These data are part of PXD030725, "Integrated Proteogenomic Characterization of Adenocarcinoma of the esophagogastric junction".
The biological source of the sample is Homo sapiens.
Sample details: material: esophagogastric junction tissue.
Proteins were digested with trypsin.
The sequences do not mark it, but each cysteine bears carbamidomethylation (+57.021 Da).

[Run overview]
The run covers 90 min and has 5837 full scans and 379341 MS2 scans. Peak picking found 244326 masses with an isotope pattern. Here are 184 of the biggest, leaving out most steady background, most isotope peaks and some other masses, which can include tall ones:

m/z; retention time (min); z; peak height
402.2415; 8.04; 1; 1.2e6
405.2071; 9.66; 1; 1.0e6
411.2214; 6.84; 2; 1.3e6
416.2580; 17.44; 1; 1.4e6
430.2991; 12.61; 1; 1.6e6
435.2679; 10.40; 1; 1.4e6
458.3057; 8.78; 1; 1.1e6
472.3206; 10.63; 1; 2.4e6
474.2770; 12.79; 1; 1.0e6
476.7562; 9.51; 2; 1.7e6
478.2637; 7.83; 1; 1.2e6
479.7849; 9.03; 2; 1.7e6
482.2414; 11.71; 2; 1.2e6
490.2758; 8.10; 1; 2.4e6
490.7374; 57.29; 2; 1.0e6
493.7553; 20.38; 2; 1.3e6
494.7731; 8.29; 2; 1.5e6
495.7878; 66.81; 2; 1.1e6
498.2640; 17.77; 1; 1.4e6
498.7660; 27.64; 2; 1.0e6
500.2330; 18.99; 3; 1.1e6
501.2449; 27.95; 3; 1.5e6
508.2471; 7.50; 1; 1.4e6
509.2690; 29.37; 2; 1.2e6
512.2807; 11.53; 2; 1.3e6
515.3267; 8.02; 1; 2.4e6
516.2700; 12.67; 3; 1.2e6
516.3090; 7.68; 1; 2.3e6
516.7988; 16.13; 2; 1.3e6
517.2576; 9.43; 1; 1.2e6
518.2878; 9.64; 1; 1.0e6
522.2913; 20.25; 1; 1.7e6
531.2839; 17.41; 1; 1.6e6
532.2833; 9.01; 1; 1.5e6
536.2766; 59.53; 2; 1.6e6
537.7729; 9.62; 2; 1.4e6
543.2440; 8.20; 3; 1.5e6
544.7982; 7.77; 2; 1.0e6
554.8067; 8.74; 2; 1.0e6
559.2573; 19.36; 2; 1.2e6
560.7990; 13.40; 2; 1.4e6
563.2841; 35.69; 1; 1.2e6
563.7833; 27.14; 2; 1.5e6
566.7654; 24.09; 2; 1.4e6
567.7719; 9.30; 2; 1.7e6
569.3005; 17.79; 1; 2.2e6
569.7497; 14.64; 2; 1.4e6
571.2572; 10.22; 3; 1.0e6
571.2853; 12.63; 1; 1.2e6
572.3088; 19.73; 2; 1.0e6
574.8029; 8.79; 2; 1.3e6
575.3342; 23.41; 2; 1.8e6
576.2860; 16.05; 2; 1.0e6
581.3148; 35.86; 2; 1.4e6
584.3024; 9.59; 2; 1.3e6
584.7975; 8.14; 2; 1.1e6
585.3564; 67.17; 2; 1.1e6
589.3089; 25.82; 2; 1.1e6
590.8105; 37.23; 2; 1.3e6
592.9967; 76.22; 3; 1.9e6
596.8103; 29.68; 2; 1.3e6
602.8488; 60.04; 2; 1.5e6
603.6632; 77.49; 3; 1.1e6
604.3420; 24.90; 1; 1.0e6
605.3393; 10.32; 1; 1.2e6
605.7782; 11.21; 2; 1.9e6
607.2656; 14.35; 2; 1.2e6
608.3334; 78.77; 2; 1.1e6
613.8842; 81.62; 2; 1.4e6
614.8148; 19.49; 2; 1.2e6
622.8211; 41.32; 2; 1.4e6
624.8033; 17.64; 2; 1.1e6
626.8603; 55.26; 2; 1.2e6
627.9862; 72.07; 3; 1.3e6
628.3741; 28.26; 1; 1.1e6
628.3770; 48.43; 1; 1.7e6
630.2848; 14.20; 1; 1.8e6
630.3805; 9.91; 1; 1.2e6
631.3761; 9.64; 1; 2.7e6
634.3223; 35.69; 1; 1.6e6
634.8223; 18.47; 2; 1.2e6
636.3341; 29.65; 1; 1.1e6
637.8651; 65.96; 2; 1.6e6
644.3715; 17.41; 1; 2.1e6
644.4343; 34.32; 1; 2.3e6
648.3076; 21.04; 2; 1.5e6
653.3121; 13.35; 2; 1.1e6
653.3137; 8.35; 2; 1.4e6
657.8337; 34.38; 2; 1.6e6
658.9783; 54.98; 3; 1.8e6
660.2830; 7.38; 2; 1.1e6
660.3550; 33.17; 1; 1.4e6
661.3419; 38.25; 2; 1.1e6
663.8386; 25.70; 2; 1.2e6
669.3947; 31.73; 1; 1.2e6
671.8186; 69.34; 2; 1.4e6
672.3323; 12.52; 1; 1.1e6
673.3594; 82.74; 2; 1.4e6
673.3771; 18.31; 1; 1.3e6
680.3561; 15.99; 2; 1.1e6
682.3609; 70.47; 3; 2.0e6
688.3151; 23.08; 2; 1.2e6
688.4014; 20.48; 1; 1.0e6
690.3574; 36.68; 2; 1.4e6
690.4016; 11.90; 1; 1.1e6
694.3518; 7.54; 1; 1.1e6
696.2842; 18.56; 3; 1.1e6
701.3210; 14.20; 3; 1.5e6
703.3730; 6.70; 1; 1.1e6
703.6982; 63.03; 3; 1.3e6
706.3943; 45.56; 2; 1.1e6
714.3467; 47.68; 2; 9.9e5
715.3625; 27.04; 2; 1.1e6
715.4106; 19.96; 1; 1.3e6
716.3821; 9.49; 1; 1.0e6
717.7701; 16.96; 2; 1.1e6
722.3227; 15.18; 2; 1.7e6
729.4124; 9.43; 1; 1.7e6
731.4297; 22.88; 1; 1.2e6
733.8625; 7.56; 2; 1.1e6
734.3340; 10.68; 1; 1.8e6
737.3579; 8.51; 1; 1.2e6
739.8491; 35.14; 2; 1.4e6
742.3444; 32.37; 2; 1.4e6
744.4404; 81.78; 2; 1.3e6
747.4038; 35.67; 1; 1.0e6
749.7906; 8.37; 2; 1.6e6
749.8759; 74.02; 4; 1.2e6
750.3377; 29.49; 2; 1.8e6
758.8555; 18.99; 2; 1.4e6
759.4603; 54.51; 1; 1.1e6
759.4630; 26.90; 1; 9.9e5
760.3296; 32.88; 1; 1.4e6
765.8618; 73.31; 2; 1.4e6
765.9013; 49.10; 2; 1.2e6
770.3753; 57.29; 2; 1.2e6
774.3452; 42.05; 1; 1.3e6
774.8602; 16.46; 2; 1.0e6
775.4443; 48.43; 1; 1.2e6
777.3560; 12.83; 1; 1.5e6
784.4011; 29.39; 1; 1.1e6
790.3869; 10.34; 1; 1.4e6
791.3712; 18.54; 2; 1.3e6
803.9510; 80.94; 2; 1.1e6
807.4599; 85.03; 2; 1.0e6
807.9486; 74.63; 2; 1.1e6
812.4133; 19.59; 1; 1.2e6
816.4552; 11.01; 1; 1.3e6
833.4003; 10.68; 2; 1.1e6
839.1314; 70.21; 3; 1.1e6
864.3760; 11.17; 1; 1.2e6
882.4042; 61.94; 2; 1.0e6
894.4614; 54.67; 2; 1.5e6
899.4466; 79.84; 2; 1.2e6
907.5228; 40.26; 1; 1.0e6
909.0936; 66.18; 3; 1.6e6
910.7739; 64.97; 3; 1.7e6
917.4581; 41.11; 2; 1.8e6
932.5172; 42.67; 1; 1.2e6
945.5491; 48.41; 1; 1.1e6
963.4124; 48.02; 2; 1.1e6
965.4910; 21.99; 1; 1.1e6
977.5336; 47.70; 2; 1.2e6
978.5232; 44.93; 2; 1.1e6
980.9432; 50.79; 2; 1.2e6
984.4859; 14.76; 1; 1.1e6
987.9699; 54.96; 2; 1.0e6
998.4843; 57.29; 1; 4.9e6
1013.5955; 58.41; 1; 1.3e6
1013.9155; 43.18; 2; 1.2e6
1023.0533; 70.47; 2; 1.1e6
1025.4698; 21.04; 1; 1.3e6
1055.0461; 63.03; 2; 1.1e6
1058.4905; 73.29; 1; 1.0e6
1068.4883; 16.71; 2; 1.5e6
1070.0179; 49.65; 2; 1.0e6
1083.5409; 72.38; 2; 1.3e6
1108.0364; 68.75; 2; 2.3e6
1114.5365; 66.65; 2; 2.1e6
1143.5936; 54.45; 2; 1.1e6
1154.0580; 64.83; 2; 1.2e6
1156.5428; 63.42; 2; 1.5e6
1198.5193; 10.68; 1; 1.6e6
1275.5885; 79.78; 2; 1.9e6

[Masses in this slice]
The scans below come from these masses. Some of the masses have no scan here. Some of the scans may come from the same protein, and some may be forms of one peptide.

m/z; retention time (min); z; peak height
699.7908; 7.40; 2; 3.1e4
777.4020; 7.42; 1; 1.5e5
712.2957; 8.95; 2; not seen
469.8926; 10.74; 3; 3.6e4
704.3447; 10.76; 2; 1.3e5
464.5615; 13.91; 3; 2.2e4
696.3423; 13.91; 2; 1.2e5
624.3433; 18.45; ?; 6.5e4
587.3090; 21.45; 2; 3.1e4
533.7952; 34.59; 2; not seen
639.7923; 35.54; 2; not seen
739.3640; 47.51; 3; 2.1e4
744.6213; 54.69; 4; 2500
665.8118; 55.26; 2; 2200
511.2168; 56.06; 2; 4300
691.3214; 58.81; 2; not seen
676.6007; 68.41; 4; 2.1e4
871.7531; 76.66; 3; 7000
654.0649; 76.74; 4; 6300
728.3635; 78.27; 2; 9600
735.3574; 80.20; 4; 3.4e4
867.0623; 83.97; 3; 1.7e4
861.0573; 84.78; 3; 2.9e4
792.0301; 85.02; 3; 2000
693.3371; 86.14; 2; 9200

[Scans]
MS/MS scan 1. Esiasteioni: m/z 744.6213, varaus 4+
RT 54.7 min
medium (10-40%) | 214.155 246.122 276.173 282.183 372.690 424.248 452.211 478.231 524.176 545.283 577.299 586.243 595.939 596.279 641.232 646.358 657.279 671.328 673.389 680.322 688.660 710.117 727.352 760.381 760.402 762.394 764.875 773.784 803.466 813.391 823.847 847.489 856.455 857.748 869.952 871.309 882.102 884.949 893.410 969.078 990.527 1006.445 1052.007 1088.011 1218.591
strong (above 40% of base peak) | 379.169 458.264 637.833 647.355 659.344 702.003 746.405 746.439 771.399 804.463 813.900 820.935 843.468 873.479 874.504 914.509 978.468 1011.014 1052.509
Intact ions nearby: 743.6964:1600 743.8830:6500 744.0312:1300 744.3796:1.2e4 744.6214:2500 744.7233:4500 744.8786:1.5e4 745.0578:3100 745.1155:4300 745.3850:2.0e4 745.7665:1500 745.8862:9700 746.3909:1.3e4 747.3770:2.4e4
Peak assignments: 673.39 (y6), 458.26 (y8++ +NK), 764.88 (y13++), 813.39 (y14++ +P), 893.41 (y15++ +C), 595.94 (y15+++), 978.47 (y17++ +GI), 1052.01 (y18++ +F), 276.17 (b2 +KF), 646.36 (b5 +IQE), 760.40 (b6 +N), 873.48 (b7 +I), 1088.01 (b18++), 882.10 (b22+++), 856.46 (b7-NH3), 596.28 (y15+++ isotope)
Peptide: KFIQENIFGICPHMTEDNKDLIQGK (0.99)
Protein: Protein disulfide-isomerase A3 (PDIA3, P30101)
Further peaks fit a co-eluting peptide: IVSYQVIGEDNVAVPSHLYK (3+), giving 647.36 (y5), 803.47 (b7), 843.47 (y7), 914.51 (y8)

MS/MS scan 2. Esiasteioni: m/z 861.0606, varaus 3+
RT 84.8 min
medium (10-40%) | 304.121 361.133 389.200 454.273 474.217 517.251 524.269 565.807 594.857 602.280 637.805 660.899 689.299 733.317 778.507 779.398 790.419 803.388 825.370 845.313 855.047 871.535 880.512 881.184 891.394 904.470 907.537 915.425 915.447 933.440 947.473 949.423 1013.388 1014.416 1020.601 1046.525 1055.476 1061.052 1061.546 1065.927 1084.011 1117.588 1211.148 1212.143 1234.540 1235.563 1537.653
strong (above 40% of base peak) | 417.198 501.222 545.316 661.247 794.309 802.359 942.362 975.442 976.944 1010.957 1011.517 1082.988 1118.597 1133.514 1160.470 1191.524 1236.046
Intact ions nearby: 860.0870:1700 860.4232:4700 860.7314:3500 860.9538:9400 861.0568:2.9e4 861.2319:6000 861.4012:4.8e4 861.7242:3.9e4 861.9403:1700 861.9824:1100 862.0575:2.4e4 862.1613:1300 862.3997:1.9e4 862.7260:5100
Peak assignments: 501.22 (y4), 661.25 (y5 +C), 975.44 (y16++), 1010.96 (y17++ +A), 1082.99 (y19++ +GS), 1133.51 (y20++ +T), 1234.54 (y22++ +SD), 417.20 (b4), 474.22 (b5 +G), 689.30 (b8 +SAG), 949.42 (b10 +LM[+15.9949]), 389.20 (a4), 855.05 (p-H2O+++), 361.13 (internal-SDTG)
Peptide: ISDTGSAGLM[+15.9949]LVE[-18.0106]FFAPWCGHCK (0.25); alternatively ISDTGSAGLMLVE[-18.0106]FFAPW[+15.9949]CGHCK (0.10)
Protein: Protein disulfide-isomerase A3 (PDIA3, P30101), if the peptide is right

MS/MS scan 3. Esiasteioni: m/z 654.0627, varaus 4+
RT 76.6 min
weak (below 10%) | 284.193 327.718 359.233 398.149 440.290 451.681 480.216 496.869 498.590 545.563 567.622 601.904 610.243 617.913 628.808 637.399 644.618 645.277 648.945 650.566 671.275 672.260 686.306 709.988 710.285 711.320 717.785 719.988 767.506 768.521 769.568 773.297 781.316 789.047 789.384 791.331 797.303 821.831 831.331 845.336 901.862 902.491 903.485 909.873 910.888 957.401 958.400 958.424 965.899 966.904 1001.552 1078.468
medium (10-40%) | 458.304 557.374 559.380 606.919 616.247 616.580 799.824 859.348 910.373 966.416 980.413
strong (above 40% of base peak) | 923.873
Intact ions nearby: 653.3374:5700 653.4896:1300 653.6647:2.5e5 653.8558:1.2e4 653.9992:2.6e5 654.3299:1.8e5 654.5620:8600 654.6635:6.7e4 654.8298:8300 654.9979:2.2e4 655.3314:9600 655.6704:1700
Peak assignments: 359.23 (y3 +AIR), 458.30 (y4 +V), 557.37 (y5 +V), 327.72 (y6++ +P), 767.51 (y7 +I), 789.05 (y22+++), 859.35 (b16++), 923.87 (b17++ +E), 980.41 (b18++ +I), 1078.47 (b20++ +PV), 637.40 (y6-NH3), 821.83 (b15-H2O++), 284.19 (internal-VAI), 789.38 (y22+++ isotope)
Peptide: TFSHELSDFGLESTAGEIPVVAIR and a calcium ion in place of two protons (+37.947 Da), position not fixed by the fragments (0.40)
Protein: Protein disulfide-isomerase A3 (PDIA3, P30101), if the peptide is right

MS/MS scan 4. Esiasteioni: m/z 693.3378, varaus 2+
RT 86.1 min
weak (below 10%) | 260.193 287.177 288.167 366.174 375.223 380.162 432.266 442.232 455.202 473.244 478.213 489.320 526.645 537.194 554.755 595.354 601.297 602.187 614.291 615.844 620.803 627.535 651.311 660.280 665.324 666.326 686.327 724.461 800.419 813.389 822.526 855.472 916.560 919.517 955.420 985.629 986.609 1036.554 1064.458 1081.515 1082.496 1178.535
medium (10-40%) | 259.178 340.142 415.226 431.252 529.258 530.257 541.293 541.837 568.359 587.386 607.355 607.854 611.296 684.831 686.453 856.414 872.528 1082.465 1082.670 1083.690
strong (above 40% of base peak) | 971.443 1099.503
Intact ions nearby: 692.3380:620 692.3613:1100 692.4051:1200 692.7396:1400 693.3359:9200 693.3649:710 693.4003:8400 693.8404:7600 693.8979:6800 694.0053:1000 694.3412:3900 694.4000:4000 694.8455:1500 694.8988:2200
Peak assignments: 260.19 (y2 +LK), 431.25 (y4 +GN), 856.41 (y7 +YFD), 971.44 (y8 +D), 1099.50 (y9 +Q), 287.18 (b2 +[+26.0157]-FL), 415.23 (b3 +Q), 530.26 (b4 +D), 955.42 (b7 +YFD), 529.26 (y5-NH3), 1081.52 (y9-H2O), 1082.47 (y9-NH3), 259.18 (a2), 684.83 (p-NH3++)
Peptide: [+26.0157]-FLQDYFDGNLK (0.85)
Protein: Protein disulfide-isomerase A3 (PDIA3, P30101)

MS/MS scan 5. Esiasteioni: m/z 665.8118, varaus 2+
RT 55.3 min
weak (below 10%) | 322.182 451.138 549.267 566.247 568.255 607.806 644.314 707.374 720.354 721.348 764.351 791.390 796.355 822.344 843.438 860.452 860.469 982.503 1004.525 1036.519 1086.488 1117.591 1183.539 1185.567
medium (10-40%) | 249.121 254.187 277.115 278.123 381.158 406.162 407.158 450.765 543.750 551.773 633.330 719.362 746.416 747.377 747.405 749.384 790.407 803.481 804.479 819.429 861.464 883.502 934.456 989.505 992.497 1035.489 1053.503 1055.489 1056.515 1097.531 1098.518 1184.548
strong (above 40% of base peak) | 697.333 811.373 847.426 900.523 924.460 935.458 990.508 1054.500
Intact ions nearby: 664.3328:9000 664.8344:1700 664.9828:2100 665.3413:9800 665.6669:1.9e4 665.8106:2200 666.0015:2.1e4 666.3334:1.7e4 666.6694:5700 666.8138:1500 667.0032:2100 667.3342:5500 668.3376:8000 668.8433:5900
Peak assignments: 811.37 (y7), 1054.50 (y9 +DK), 1183.54 (y10 +E), 277.12 (b2 +FE), 720.35 (b6), 791.39 (b7 +A), 1055.49 (b9 +YT), 1184.55 (b10 +E), 249.12 (a2)
Peptide: FEDKTVAYTEQ (0.90); alternatively FEELNM[+15.9949]DLFR as its M+1 isotope (0.05)
Protein: Protein disulfide-isomerase A3 (PDIA3, P30101)

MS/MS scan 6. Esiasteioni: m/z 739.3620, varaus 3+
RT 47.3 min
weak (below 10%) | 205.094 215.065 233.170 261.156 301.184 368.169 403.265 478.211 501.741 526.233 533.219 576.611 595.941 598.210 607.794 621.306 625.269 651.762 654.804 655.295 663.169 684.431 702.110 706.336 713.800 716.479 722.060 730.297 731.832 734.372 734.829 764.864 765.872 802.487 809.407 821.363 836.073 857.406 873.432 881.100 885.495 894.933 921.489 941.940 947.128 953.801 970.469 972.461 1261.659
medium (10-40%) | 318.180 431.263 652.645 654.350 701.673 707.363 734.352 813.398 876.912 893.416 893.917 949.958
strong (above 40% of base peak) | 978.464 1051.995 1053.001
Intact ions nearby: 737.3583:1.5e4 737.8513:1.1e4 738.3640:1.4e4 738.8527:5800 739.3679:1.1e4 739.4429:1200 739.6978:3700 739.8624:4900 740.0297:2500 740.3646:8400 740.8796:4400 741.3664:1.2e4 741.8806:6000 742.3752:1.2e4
Compared with scan 1, the neutral mass is about 759.39 Da lighter. Recurring here: that scan's y13++, y14++, y15++, y17++ and y18++.
Peak assignments: 764.86 (y13++), 813.40 (y14++ +P), 893.42 (y15++ +C), 949.96 (y16++ +I), 978.46 (y17++ +G), 652.65 (y17+++), 1052.00 (y18++ +F), 261.16 (b2 +IF), 318.18 (b3 +G), 431.26 (b4 +I), 821.36 (b14-NH3++), 403.27 (a4), 478.21 (internal-FGIC), 893.92 (y15++ isotope)
Peptide: IFGICPHMTEDNKDLIQGK (0.90)
Protein: Protein disulfide-isomerase A3 (PDIA3, P30101)

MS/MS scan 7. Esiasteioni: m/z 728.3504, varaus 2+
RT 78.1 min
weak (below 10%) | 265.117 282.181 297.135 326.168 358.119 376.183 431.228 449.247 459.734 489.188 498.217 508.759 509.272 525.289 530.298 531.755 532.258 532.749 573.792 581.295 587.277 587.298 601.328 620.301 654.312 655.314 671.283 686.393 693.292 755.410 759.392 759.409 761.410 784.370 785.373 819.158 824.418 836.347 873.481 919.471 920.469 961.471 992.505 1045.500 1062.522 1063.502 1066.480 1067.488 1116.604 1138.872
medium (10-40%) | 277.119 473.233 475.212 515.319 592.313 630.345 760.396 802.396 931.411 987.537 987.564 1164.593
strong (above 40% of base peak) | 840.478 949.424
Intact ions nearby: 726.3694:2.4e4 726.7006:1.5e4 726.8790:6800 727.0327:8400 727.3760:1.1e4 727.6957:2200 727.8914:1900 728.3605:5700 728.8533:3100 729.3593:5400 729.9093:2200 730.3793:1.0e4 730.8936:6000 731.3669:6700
Peak assignments: 654.31 (y5), 824.42 (y7 +GL), 802.40 (b9), 949.42 (b10 +M[+15.9949]), 277.12 (y2-H2O), 376.18 (y3-H2O), 931.41 (b10-H2O)
Peptide: ISDTGSAGLM[+15.9949]LVEF (0.85)
Protein: Protein disulfide-isomerase A3 (PDIA3, P30101)

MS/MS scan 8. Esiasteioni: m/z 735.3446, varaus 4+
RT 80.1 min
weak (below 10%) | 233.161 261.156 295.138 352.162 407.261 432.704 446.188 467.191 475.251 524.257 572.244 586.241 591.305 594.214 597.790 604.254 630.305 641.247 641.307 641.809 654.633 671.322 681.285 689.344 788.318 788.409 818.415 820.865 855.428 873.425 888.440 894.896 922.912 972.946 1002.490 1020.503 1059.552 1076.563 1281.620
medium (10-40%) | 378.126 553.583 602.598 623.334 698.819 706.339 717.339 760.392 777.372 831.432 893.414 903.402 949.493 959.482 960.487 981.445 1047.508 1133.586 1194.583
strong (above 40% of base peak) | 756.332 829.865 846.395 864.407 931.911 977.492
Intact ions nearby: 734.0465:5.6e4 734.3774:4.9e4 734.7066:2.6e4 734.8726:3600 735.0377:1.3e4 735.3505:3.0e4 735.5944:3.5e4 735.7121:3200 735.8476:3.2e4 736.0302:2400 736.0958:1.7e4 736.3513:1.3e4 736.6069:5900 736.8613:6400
Peak assignments: 407.26 (y3 +FLK), 623.33 (y5 +SE), 760.39 (y6 +H), 831.43 (y7 +A), 960.49 (y8 +E), 1047.51 (y9 +S), 524.26 (y9++), 1194.58 (y10 +F), 597.79 (y10++), 1281.62 (y11 +S), 641.31 (y11++), 698.82 (y12++ +D), 756.33 (y13++ +D), 829.87 (y14++ +F), 553.58 (y14+++), 903.40 (y15++ +F), 602.60 (y15+++), 931.91 (y16++ +G), 981.45 (y17++ +V), 654.63 (y17+++), 893.41 (y24+++), 261.16 (b2 +FI), 591.31 (b5 +SDK), 706.34 (b6 +D), 777.37 (b7 +A), 864.41 (b8 +S), 432.70 (b8++), 977.49 (b9 +I), 1076.56 (b10 +V), 1133.59 (b11 +G), 894.90 (y15-NH3++), 922.91 (y16-H2O++), 972.95 (y17-NH3++), 846.40 (b8-H2O), 959.48 (b9-H2O), 820.87 (b15-NH3++), 233.16 (a2), 949.49 (a9), 352.16 (internal-GFF), 378.13 (internal-FDD), 446.19 (internal-SDKD), 467.19 (internal-GFFD), 641.81 (y11++ isotope)
Peptide: FISDKDASIVGFFDDSFSEAHSEFLK (0.99)
Protein: Protein disulfide-isomerase A3 (PDIA3, P30101)

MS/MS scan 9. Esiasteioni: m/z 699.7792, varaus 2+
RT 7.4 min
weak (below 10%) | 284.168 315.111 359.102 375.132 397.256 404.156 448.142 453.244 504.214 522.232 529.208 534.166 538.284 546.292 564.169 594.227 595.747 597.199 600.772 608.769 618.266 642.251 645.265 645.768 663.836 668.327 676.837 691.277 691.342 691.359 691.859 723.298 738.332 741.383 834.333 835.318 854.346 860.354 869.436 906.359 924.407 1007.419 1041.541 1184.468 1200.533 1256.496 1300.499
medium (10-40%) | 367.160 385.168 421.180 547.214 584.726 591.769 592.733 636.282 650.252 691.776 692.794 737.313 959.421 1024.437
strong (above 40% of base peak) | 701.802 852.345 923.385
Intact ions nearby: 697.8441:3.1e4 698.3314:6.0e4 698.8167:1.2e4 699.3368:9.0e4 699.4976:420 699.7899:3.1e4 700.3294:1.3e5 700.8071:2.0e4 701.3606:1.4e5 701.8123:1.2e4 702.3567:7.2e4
Peak assignments: 421.18 (y3 +CNK), 522.23 (y4 +T), 636.28 (y5 +N), 737.31 (y6 +T), 852.35 (y7 +N[+0.9840]), 923.39 (y8 +A), 1024.44 (y9 +T), 1184.47 (y10 +C), 592.73 (y10++), 650.25 (y11++ +D), 375.13 (b3 +VDC), 547.21 (b5 +TA), 404.16 (y3-NH3), 504.21 (y4-H2O), 618.27 (y5-H2O), 834.33 (y7-H2O), 835.32 (y7-NH3), 906.36 (y8-NH3), 1007.42 (y9-NH3), 529.21 (b5-H2O), 691.28 (p-NH3++), 691.78 (p-NH3++ isotope)
Peptide: VDCTAN[+0.9840]TNTCNK (0.95)
Protein: Protein disulfide-isomerase A3 (PDIA3, P30101)

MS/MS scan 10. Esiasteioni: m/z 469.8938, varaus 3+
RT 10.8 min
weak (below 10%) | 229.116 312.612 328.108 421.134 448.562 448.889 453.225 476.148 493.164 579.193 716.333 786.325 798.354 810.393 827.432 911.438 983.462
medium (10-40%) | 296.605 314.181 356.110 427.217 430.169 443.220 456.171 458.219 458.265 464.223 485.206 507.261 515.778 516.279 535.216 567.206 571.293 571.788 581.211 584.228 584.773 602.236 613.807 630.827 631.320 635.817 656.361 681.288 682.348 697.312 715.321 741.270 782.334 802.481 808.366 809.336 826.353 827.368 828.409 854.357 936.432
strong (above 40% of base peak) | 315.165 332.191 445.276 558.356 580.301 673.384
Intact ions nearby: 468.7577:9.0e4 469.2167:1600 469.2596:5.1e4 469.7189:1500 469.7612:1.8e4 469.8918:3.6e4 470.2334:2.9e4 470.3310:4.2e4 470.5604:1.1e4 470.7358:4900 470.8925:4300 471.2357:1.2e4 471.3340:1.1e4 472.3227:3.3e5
Peak assignments: 332.19 (y3 +QGK), 445.28 (y4 +I), 558.36 (y5 +L), 673.38 (y6 +D), 458.27 (y8++ +NK), 515.78 (y9++ +D), 580.30 (y10++ +E), 630.83 (y11++ +T), 493.16 (b4), 314.18 (y3-H2O), 315.17 (y3-NH3), 656.36 (y6-NH3), 507.26 (y9-NH3++), 571.29 (y10-H2O++), 571.79 (y10-NH3++), 786.33 (b7-CH4SO), 448.56 (p-CH4SO+++), 464.22 (p-NH3+++), 229.12 (internal-DL), 516.28 (y9++ isotope)
Peptide: M[+15.9949]TEDNKDLIQGK (0.99)
Protein: Protein disulfide-isomerase A3 (PDIA3, P30101)

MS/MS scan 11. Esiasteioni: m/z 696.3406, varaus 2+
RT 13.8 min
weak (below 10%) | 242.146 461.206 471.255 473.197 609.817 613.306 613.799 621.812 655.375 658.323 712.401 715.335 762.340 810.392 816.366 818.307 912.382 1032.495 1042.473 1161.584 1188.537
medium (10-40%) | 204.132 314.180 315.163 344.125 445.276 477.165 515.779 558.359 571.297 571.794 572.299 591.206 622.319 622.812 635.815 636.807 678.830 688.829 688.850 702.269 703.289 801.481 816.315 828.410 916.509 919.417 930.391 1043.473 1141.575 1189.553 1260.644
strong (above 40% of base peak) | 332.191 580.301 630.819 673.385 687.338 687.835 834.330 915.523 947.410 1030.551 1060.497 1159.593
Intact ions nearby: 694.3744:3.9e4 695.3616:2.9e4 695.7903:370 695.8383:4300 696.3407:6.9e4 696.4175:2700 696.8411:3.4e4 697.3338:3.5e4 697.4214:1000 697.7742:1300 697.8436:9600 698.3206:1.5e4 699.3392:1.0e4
Against scan 10, this peptide measures about 15.99 Da lighter. The peaks in common include scan 10's y3, y4, y5, y6, y9++, y10++ and y11++. Moved by the same mass: that scan's b4 to 477.17.
Peak assignments: 204.13 (y2 +GK), 332.19 (y3 +Q), 445.28 (y4 +I), 558.36 (y5 +L), 673.39 (y6 +D), 801.48 (y7 +K), 915.52 (y8 +N), 1030.55 (y9 +D), 515.78 (y9++), 1159.59 (y10 +E), 580.30 (y10++), 1260.64 (y11 +T), 630.82 (y11++), 477.17 (b4), 591.21 (b5 +N), 834.33 (b7 +KD), 947.41 (b8 +L), 1060.50 (b9 +I), 314.18 (y3-H2O), 315.16 (y3-NH3), 655.38 (y6-H2O), 1141.58 (y10-H2O), 571.30 (y10-H2O++), 621.81 (y11-H2O++), 344.13 (b3-H2O), 702.27 (b6-NH3), 816.32 (b7-H2O), 930.39 (b8-NH3), 1043.47 (b9-NH3), 919.42 (a8), 1032.50 (a9), 687.34 (p-H2O++), 687.84 (p-NH3++), 471.26 (internal-NKDL), 473.20 (internal-DNKD)
Peptide: MTEDNKDLIQGK (0.99)
Protein: Protein disulfide-isomerase A3 (PDIA3, P30101)

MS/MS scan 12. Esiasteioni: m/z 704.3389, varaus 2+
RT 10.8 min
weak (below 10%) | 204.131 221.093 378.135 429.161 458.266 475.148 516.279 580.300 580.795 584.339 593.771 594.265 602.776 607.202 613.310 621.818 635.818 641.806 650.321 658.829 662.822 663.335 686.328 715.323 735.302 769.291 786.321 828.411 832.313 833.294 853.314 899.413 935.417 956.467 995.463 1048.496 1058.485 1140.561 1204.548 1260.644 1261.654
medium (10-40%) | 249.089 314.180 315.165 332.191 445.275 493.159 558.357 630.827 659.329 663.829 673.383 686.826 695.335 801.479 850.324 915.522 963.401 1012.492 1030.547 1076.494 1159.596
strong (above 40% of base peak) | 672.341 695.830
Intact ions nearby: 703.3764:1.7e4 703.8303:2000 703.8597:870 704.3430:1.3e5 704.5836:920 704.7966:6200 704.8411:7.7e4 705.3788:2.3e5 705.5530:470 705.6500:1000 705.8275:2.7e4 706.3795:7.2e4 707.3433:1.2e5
Same neutral mass as scan 10, at another charge and at about the same time. Shared peaks include that scan's b4, y3, y4, y5, y6, y8++, y10++ and y11++.
Peak assignments: 204.13 (y2 +GK), 332.19 (y3 +Q), 445.28 (y4 +I), 558.36 (y5 +L), 673.38 (y6 +D), 801.48 (y7 +K), 915.52 (y8 +N), 458.27 (y8++), 1030.55 (y9 +D), 1159.60 (y10 +E), 580.30 (y10++), 1260.64 (y11 +T), 630.83 (y11++), 249.09 (b2 +M[+15.9949]T), 378.14 (b3 +E), 493.16 (b4 +D), 607.20 (b5 +N), 735.30 (b6 +K), 850.32 (b7 +D), 963.40 (b8 +L), 1076.49 (b9 +I), 1204.55 (b10 +Q), 602.78 (b10++), 314.18 (y3-H2O), 315.17 (y3-NH3), 621.82 (y11-H2O++), 429.16 (b4-CH4SO), 475.15 (b4-H2O), 786.32 (b7-CH4SO), 832.31 (b7-H2O), 833.29 (b7-NH3), 899.41 (b8-CH4SO), 1012.49 (b9-CH4SO), 1058.49 (b9-H2O), 593.77 (b10-H2O++), 594.27 (b10-NH3++), 221.09 (a2), 935.42 (a8), 1048.50 (a9), 672.34 (p-CH4SO++), 695.34 (p-H2O++), 695.83 (p-NH3++), 1261.65 (y11 isotope)
Peptide: M[+15.9949]TEDNKDLIQGK (0.99)
Protein: Protein disulfide-isomerase A3 (PDIA3, P30101)

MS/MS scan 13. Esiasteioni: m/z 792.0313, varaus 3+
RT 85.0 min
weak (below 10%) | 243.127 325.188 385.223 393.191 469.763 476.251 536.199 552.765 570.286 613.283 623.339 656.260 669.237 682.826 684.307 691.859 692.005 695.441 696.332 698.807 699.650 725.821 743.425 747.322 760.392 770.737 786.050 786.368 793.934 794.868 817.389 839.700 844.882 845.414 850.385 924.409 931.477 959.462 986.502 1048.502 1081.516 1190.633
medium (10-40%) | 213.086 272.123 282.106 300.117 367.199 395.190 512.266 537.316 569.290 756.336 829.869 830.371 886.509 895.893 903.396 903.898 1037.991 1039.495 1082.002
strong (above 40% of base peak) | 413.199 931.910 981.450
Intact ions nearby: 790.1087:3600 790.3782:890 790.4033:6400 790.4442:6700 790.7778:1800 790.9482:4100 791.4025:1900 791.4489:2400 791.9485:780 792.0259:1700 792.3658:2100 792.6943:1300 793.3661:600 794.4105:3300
Peak assignments: 623.34 (y5), 760.39 (y6 +H), 756.34 (y13++), 829.87 (y14++ +F), 903.40 (y15++ +F), 931.91 (y16++ +G), 981.45 (y17++ +V), 1037.99 (y18++ +I), 1081.52 (y19++ +S), 213.09 (b2 +[+26.0157]-DA), 300.12 (b3 +S), 413.20 (b4 +I), 512.27 (b5 +V), 569.29 (b6 +G), 747.32 (y13-H2O++), 282.11 (b3-H2O), 395.19 (b4-H2O), 845.41 (b8-H2O), 272.12 (a3), 786.37 (p-NH3+++), 903.90 (y15++ isotope)
Peptide: [+26.0157]-DASIVGFFDDSFSEAHSEFLK (0.40)
Protein: Protein disulfide-isomerase A3 (PDIA3, P30101), if the peptide is right

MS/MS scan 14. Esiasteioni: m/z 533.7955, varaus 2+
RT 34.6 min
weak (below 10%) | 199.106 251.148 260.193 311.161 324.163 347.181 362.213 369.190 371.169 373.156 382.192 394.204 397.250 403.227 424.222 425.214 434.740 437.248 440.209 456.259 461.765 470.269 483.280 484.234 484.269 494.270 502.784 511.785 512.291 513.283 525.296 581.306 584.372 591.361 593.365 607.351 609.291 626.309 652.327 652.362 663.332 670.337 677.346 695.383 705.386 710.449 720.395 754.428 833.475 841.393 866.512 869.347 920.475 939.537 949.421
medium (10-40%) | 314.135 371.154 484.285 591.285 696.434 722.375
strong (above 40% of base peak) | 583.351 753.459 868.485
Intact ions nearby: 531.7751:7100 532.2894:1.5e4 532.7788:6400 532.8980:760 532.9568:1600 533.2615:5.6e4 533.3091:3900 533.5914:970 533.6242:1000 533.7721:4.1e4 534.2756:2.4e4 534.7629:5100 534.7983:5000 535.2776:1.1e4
Peak assignments: 260.19 (y2 +LK), 397.25 (y3 +H), 484.29 (y4 +S), 583.35 (y5 +V), 696.43 (y6 +I), 753.46 (y7 +G), 868.49 (y8 +D), 434.74 (y8++), 939.54 (y9 +A), 470.27 (y9++), 199.11 (b2 +[+26.0157]-TA), 314.14 (b3 +D), 371.15 (b4 +G), 484.23 (b5 +I), 670.34 (b7 +VS), 920.48 (b9 +HL), 652.33 (b7-H2O), 251.15 (internal-HL), 324.16 (internal-VSH), 437.25 (internal-IVSH)
Peptide: [+26.0157]-TADGIVSHLK (0.90)
Protein: Protein disulfide-isomerase A3 (PDIA3, P30101)

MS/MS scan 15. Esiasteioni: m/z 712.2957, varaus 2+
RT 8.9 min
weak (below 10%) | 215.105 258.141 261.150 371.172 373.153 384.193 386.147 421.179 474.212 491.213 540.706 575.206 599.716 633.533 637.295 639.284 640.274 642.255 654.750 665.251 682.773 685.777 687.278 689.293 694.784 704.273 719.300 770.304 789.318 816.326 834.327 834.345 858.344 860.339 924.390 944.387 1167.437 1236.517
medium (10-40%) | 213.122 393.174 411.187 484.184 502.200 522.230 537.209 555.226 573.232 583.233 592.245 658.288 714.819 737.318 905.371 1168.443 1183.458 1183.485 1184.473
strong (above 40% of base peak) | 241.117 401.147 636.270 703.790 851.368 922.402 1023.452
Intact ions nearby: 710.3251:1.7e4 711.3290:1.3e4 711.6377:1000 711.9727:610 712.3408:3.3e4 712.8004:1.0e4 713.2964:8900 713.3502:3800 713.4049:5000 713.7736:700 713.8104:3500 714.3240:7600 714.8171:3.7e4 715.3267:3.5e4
Compared with scan 9, the neutral mass is about 25.03 Da heavier. Recurring here: scan 9's y3, y4, y5 and y6.
Peak assignments: 421.18 (y3 +CNK), 522.23 (y4 +T), 636.27 (y5 +N), 737.32 (y6 +T), 851.37 (y7 +N), 922.40 (y8 +A), 1023.45 (y9 +T), 1183.49 (y10 +C), 592.25 (y10++), 241.12 (b2 +[+26.0157]-VD), 401.15 (b3 +C), 502.20 (b4 +T), 573.23 (b5 +A), 687.28 (b6 +N), 719.30 (y6-H2O), 834.35 (y7-NH3), 905.37 (y8-NH3), 583.23 (y10-H2O++), 484.18 (b4-H2O), 555.23 (b5-H2O), 770.30 (b7-H2O), 213.12 (a2), 373.15 (a3), 703.79 (p-NH3++)
Peptide: [+26.0157]-VDCTANTNTCNK (0.90)
Protein: Protein disulfide-isomerase A3 (PDIA3, P30101)

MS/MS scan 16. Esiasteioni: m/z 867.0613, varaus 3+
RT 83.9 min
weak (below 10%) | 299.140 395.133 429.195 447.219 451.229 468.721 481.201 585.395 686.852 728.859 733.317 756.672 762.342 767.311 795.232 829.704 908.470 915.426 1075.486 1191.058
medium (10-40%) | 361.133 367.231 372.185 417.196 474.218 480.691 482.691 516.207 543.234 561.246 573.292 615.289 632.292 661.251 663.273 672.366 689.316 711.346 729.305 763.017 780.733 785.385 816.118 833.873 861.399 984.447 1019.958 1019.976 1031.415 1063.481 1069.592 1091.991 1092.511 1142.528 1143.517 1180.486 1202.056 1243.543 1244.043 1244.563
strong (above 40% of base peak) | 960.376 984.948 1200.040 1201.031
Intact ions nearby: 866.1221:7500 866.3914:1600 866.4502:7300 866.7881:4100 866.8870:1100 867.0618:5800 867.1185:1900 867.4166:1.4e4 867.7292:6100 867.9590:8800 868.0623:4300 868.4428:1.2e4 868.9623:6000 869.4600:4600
Peak assignments: 661.25 (y5), 960.38 (y7 +PW[+15.9949]), 480.69 (y7++), 1031.42 (y8 +A), 516.21 (y8++), 663.27 (y10++ +FF), 833.87 (y13++ +LVE), 984.45 (y16++ +GLM), 1019.98 (y17++ +A), 1063.48 (y18++ +S), 1091.99 (y19++ +G), 1142.53 (y20++ +T), 1200.04 (y21++ +D), 1243.54 (y22++ +S), 417.20 (b4), 474.22 (b5 +G), 561.25 (b6 +S), 632.29 (b7 +A), 689.32 (b8 +G), 543.23 (b6-H2O), 915.43 (b10-H2O), 361.13 (internal-SDTG), 984.95 (y16++ isotope), 1244.04 (y22++ isotope)
Peptide: ISDTGSAGLMLVEFFAPW[+15.9949]CGHCK (0.85); alternatively ISDTGSAGLMLVEFFAP[+15.9949]WCGHCK (0.15)
Protein: Protein disulfide-isomerase A3 (PDIA3, P30101)

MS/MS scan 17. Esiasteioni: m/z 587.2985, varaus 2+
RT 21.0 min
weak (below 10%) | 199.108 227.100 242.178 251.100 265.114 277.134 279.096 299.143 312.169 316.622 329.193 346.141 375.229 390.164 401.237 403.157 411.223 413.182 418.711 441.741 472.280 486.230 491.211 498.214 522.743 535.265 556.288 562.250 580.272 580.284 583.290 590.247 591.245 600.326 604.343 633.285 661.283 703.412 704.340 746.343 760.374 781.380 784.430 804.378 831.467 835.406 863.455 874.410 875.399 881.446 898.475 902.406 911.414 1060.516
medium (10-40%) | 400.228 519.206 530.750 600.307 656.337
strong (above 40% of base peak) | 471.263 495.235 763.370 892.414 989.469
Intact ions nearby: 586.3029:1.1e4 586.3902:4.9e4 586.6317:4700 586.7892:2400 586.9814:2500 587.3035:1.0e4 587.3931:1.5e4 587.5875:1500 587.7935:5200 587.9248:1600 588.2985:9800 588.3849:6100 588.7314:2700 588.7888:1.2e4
Peak assignments: 329.19 (y3 +AT[-18.0106]R), 400.23 (y4 +A), 471.26 (y5 +A), 600.31 (y6 +E), 763.37 (y7 +Y), 892.41 (y8 +E), 989.47 (y9 +P), 495.24 (y9++), 1060.52 (y10 +A), 530.75 (y10++), 411.22 (b4), 312.17 (y3-NH3), 583.29 (y6-NH3), 746.34 (y7-NH3), 874.41 (y8-H2O), 486.23 (y9-H2O++), 199.11 (internal-PE-CO), 227.10 (internal-PE), 390.16 (internal-PEY), 519.21 (internal-PEYE), 590.25 (internal-PEYEA), 661.28 (internal-PEYEAA)
Peptide: LAPEYEAAAT[-18.0106]R (0.85)
Protein: Protein disulfide-isomerase A3 (PDIA3, P30101)

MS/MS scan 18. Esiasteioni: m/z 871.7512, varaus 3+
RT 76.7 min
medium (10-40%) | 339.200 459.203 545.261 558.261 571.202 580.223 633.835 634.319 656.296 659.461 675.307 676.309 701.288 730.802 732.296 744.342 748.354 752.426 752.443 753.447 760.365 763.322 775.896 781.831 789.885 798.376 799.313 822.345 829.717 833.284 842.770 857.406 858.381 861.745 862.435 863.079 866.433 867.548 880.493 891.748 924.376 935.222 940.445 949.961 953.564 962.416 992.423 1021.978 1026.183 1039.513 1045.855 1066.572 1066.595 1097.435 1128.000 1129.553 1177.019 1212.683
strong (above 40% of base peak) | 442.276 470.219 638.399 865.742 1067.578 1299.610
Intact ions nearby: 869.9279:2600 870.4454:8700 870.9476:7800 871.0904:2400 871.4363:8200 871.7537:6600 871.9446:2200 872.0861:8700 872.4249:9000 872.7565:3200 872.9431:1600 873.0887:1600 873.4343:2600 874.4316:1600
Peak assignments: none
Peptide: unknown

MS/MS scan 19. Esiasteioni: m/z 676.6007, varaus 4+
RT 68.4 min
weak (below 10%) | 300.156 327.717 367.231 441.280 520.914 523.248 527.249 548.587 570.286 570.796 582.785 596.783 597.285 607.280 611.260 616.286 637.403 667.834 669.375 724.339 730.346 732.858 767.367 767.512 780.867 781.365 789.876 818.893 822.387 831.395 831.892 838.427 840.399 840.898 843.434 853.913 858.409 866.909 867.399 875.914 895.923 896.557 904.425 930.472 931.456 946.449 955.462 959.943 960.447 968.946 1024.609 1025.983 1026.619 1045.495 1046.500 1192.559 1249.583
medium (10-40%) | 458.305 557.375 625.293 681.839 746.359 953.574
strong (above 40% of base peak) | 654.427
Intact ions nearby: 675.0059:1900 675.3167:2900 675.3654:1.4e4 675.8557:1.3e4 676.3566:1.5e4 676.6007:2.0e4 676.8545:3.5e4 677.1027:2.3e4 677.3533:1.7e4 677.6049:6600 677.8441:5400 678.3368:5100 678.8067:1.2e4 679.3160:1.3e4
Peak assignments: 458.31 (y4), 557.38 (y5 +V), 654.43 (y6 +P), 327.72 (y6++), 767.51 (y7 +I), 896.56 (y8 +E), 953.57 (y9 +G), 1024.61 (y10 +A), 730.35 (b6), 843.43 (b7 +L), 930.47 (b8 +S), 1045.50 (b9 +D), 523.25 (b9++), 1192.56 (b10 +F), 596.78 (b10++), 1249.58 (b11 +G), 625.29 (b11++), 681.84 (b12++ +L), 746.36 (b13++ +E), 789.88 (b14++ +S), 840.40 (b15++ +T), 875.91 (b16++ +A), 904.43 (b17++ +G), 968.95 (b18++ +E), 441.28 (y4-NH3), 637.40 (y6-NH3), 616.29 (b11-H2O++), 780.87 (b14-H2O++), 781.37 (b14-NH3++), 831.40 (b15-H2O++), 831.89 (b15-NH3++), 866.91 (b16-H2O++), 867.40 (b16-NH3++), 959.94 (b18-H2O++), 300.16 (internal-GLE), 367.23 (internal-PVVA), 597.29 (b10++ isotope), 840.90 (b15++ isotope), 960.45 (b18-H2O++ isotope)
Peptide: KTFSHELSDFGLESTAGEIPVVAIR (0.99)
Protein: Protein disulfide-isomerase A3 (PDIA3, P30101)

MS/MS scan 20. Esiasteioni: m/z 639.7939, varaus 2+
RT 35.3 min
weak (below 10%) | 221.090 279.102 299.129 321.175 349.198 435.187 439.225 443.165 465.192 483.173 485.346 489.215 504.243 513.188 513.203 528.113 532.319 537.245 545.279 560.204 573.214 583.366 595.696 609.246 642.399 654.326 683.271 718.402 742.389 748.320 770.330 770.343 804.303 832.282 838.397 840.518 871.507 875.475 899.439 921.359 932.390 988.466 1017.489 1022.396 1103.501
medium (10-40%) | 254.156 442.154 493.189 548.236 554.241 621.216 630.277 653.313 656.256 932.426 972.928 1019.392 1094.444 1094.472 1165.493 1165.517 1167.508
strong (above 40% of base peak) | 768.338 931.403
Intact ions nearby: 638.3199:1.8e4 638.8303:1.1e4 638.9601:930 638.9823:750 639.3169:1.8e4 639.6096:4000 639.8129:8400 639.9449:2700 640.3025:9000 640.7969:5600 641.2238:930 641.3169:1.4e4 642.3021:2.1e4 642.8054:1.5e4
Peak assignments: 439.23 (y3 +YEK), 554.24 (y4 +D), 653.31 (y5 +V), 768.34 (y6 +D), 931.40 (y7 +Y), 1094.47 (y8 +Y), 1165.49 (y9 +A), 493.19 (internal-YDVD)
Peptide: IAYYDVDYEK (0.99)
Protein: Protein disulfide-isomerase A3 (PDIA3, P30101)

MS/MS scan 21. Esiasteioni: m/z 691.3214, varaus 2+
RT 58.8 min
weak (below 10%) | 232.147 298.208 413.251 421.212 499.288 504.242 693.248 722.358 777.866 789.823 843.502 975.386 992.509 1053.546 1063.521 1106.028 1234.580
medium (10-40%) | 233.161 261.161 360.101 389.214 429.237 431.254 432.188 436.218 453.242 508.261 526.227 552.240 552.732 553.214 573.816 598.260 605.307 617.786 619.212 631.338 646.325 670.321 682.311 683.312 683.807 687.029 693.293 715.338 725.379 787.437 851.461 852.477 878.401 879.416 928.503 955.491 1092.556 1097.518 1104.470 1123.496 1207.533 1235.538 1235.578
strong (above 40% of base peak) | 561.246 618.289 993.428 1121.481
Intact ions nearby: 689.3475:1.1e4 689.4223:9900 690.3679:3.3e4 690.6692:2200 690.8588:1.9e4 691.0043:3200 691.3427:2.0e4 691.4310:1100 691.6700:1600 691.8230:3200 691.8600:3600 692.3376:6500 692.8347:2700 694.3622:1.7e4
Peak assignments: 431.25 (y4), 715.34 (y6 +FD[+21.9819]), 878.40 (y7 +Y), 993.43 (y8 +D), 1121.48 (y9 +Q), 561.25 (y9++), 1234.58 (y10 +L), 617.79 (y10++), 261.16 (b2 +FL), 389.21 (b3 +Q), 504.24 (b4 +D), 1235.54 (b10), 413.25 (y4-H2O), 1104.47 (y9-NH3), 552.24 (y9-H2O++), 552.73 (y9-NH3++), 233.16 (a2), 1207.53 (a10), 682.31 (p-H2O++), 618.29 (y10++ isotope), 1235.58 (y10 isotope)
Peptide: FLQDYFDGNLK and a sodium ion in place of a proton (+21.982 Da), position not fixed by the fragments (0.90)
Protein: Protein disulfide-isomerase A3 (PDIA3, P30101)

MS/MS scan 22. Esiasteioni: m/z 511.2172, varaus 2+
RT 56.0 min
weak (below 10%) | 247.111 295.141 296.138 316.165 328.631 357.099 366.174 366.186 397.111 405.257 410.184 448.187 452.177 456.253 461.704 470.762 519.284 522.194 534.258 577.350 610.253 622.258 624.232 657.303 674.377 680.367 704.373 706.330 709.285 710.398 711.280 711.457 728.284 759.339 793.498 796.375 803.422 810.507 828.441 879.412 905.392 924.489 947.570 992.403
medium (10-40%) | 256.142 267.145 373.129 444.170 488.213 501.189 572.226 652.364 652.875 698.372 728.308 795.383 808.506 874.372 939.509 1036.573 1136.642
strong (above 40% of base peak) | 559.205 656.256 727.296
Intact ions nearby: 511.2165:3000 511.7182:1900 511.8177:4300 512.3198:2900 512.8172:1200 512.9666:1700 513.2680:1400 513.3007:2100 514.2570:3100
Peak assignments: 373.13 (y3 +CGH), 559.21 (y4 +W), 656.26 (y5 +P), 328.63 (y5++), 727.30 (y6 +A), 874.37 (y7 +F), 295.14 (b2 +FF), 366.19 (b3 +A), 267.15 (a2), 316.17 (internal-FAP), 444.17 (internal-PWC), 501.19 (internal-PWCG)
Peptide: FFAPWCGH (0.98)
Protein: Protein disulfide-isomerase A3 (PDIA3, P30101) (or a close relative)

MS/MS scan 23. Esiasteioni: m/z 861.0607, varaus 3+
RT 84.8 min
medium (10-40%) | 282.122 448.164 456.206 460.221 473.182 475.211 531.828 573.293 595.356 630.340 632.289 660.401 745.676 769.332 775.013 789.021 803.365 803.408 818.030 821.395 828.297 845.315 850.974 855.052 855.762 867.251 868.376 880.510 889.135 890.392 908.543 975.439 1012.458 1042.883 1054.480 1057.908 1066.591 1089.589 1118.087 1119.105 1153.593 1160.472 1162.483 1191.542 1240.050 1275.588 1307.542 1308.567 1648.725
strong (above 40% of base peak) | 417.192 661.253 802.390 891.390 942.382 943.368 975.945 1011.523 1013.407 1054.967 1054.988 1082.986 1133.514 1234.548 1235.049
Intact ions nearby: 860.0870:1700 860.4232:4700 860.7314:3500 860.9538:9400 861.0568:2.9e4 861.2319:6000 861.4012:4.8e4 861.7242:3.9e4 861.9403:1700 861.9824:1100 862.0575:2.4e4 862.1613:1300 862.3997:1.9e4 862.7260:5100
Peak assignments: 661.25 (y5), 1162.48 (y9), 890.39 (y14++), 975.44 (y16++ +GL), 1054.48 (y18++ +SA), 1082.99 (y19++ +G), 1133.51 (y20++ +T), 1234.55 (y22++ +SD), 417.19 (b4), 632.29 (b7 +GSA), 802.39 (b9 +GL), 456.21 (b5-H2O), 855.05 (p-H2O+++), 1054.99 (y18++ isotope), 1235.05 (y22++ isotope)
Peptide: ISDTGSAGLM[+15.9949]LVE[-18.0106]FFAPWCGHCK (0.20); alternatively ISDTGSAGLMLVE[-18.0106]FFAPW[+15.9949]CGHCK (0.10)
Protein: Protein disulfide-isomerase A3 (PDIA3, P30101), if the peptide is right

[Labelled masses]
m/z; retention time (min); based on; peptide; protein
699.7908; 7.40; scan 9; VDCTAN[+0.9840]TNTCNK; PDIA3
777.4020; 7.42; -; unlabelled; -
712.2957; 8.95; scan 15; [+26.0157]-VDCTANTNTCNK; PDIA3
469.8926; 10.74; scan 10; M[+15.9949]TEDNKDLIQGK; PDIA3
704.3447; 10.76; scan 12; M[+15.9949]TEDNKDLIQGK; PDIA3
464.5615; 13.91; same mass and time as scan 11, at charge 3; MTEDNKDLIQGK; PDIA3
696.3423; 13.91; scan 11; MTEDNKDLIQGK; PDIA3
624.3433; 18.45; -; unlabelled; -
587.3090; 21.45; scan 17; LAPEYEAAAT[-18.0106]R; PDIA3
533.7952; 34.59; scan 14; [+26.0157]-TADGIVSHLK; PDIA3
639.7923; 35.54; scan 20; IAYYDVDYEK; PDIA3
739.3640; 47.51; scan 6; IFGICPHMTEDNKDLIQGK; PDIA3
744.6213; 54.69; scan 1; KFIQENIFGICPHMTEDNKDLIQGK; PDIA3
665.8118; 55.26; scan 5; FEDKTVAYTEQ; PDIA3
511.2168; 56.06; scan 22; FFAPWCGH; PDIA3 (or a close relative)
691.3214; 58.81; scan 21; FLQDYFDGNLK, carrying a sodium ion in place of a proton (+21.982 Da) at an undetermined site; PDIA3
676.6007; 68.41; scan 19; KTFSHELSDFGLESTAGEIPVVAIR; PDIA3
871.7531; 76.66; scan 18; unlabelled; -
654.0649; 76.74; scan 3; TFSHELSDFGLESTAGEIPVVAIR and a calcium ion in place of two protons (+37.947 Da), position not fixed by the fragments (only a guess); PDIA3, if the peptide is right
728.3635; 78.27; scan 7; ISDTGSAGLM[+15.9949]LVEF; PDIA3
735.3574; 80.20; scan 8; FISDKDASIVGFFDDSFSEAHSEFLK; PDIA3
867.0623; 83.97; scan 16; ISDTGSAGLMLVEFFAPW[+15.9949]CGHCK (site uncertain); PDIA3
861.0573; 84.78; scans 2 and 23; ISDTGSAGLM[+15.9949]LVE[-18.0106]FFAPWCGHCK (only a guess); PDIA3, if the peptide is right
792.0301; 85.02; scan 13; [+26.0157]-DASIVGFFDDSFSEAHSEFLK (only a guess); PDIA3, if the peptide is right
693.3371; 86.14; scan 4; [+26.0157]-FLQDYFDGNLK; PDIA3

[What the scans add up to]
- Scans 1, 4, 5, 6, 7, 8, 9, 10, 11, 12, 14, 15, 16, 17, 19, 20, 21 and 22: 14 peptides of Protein disulfide-isomerase A3 (PDIA3, P30101). These scans cover residues 39-61, 63-73, 83-94, 120-129, 148-173, 215-225, 234-258, 262-271, 305-329 and 352-362 of its 505 residues. 1 of the peptides could also come from a close relative. Scans 2, 3, 13 and 23 may belong here too.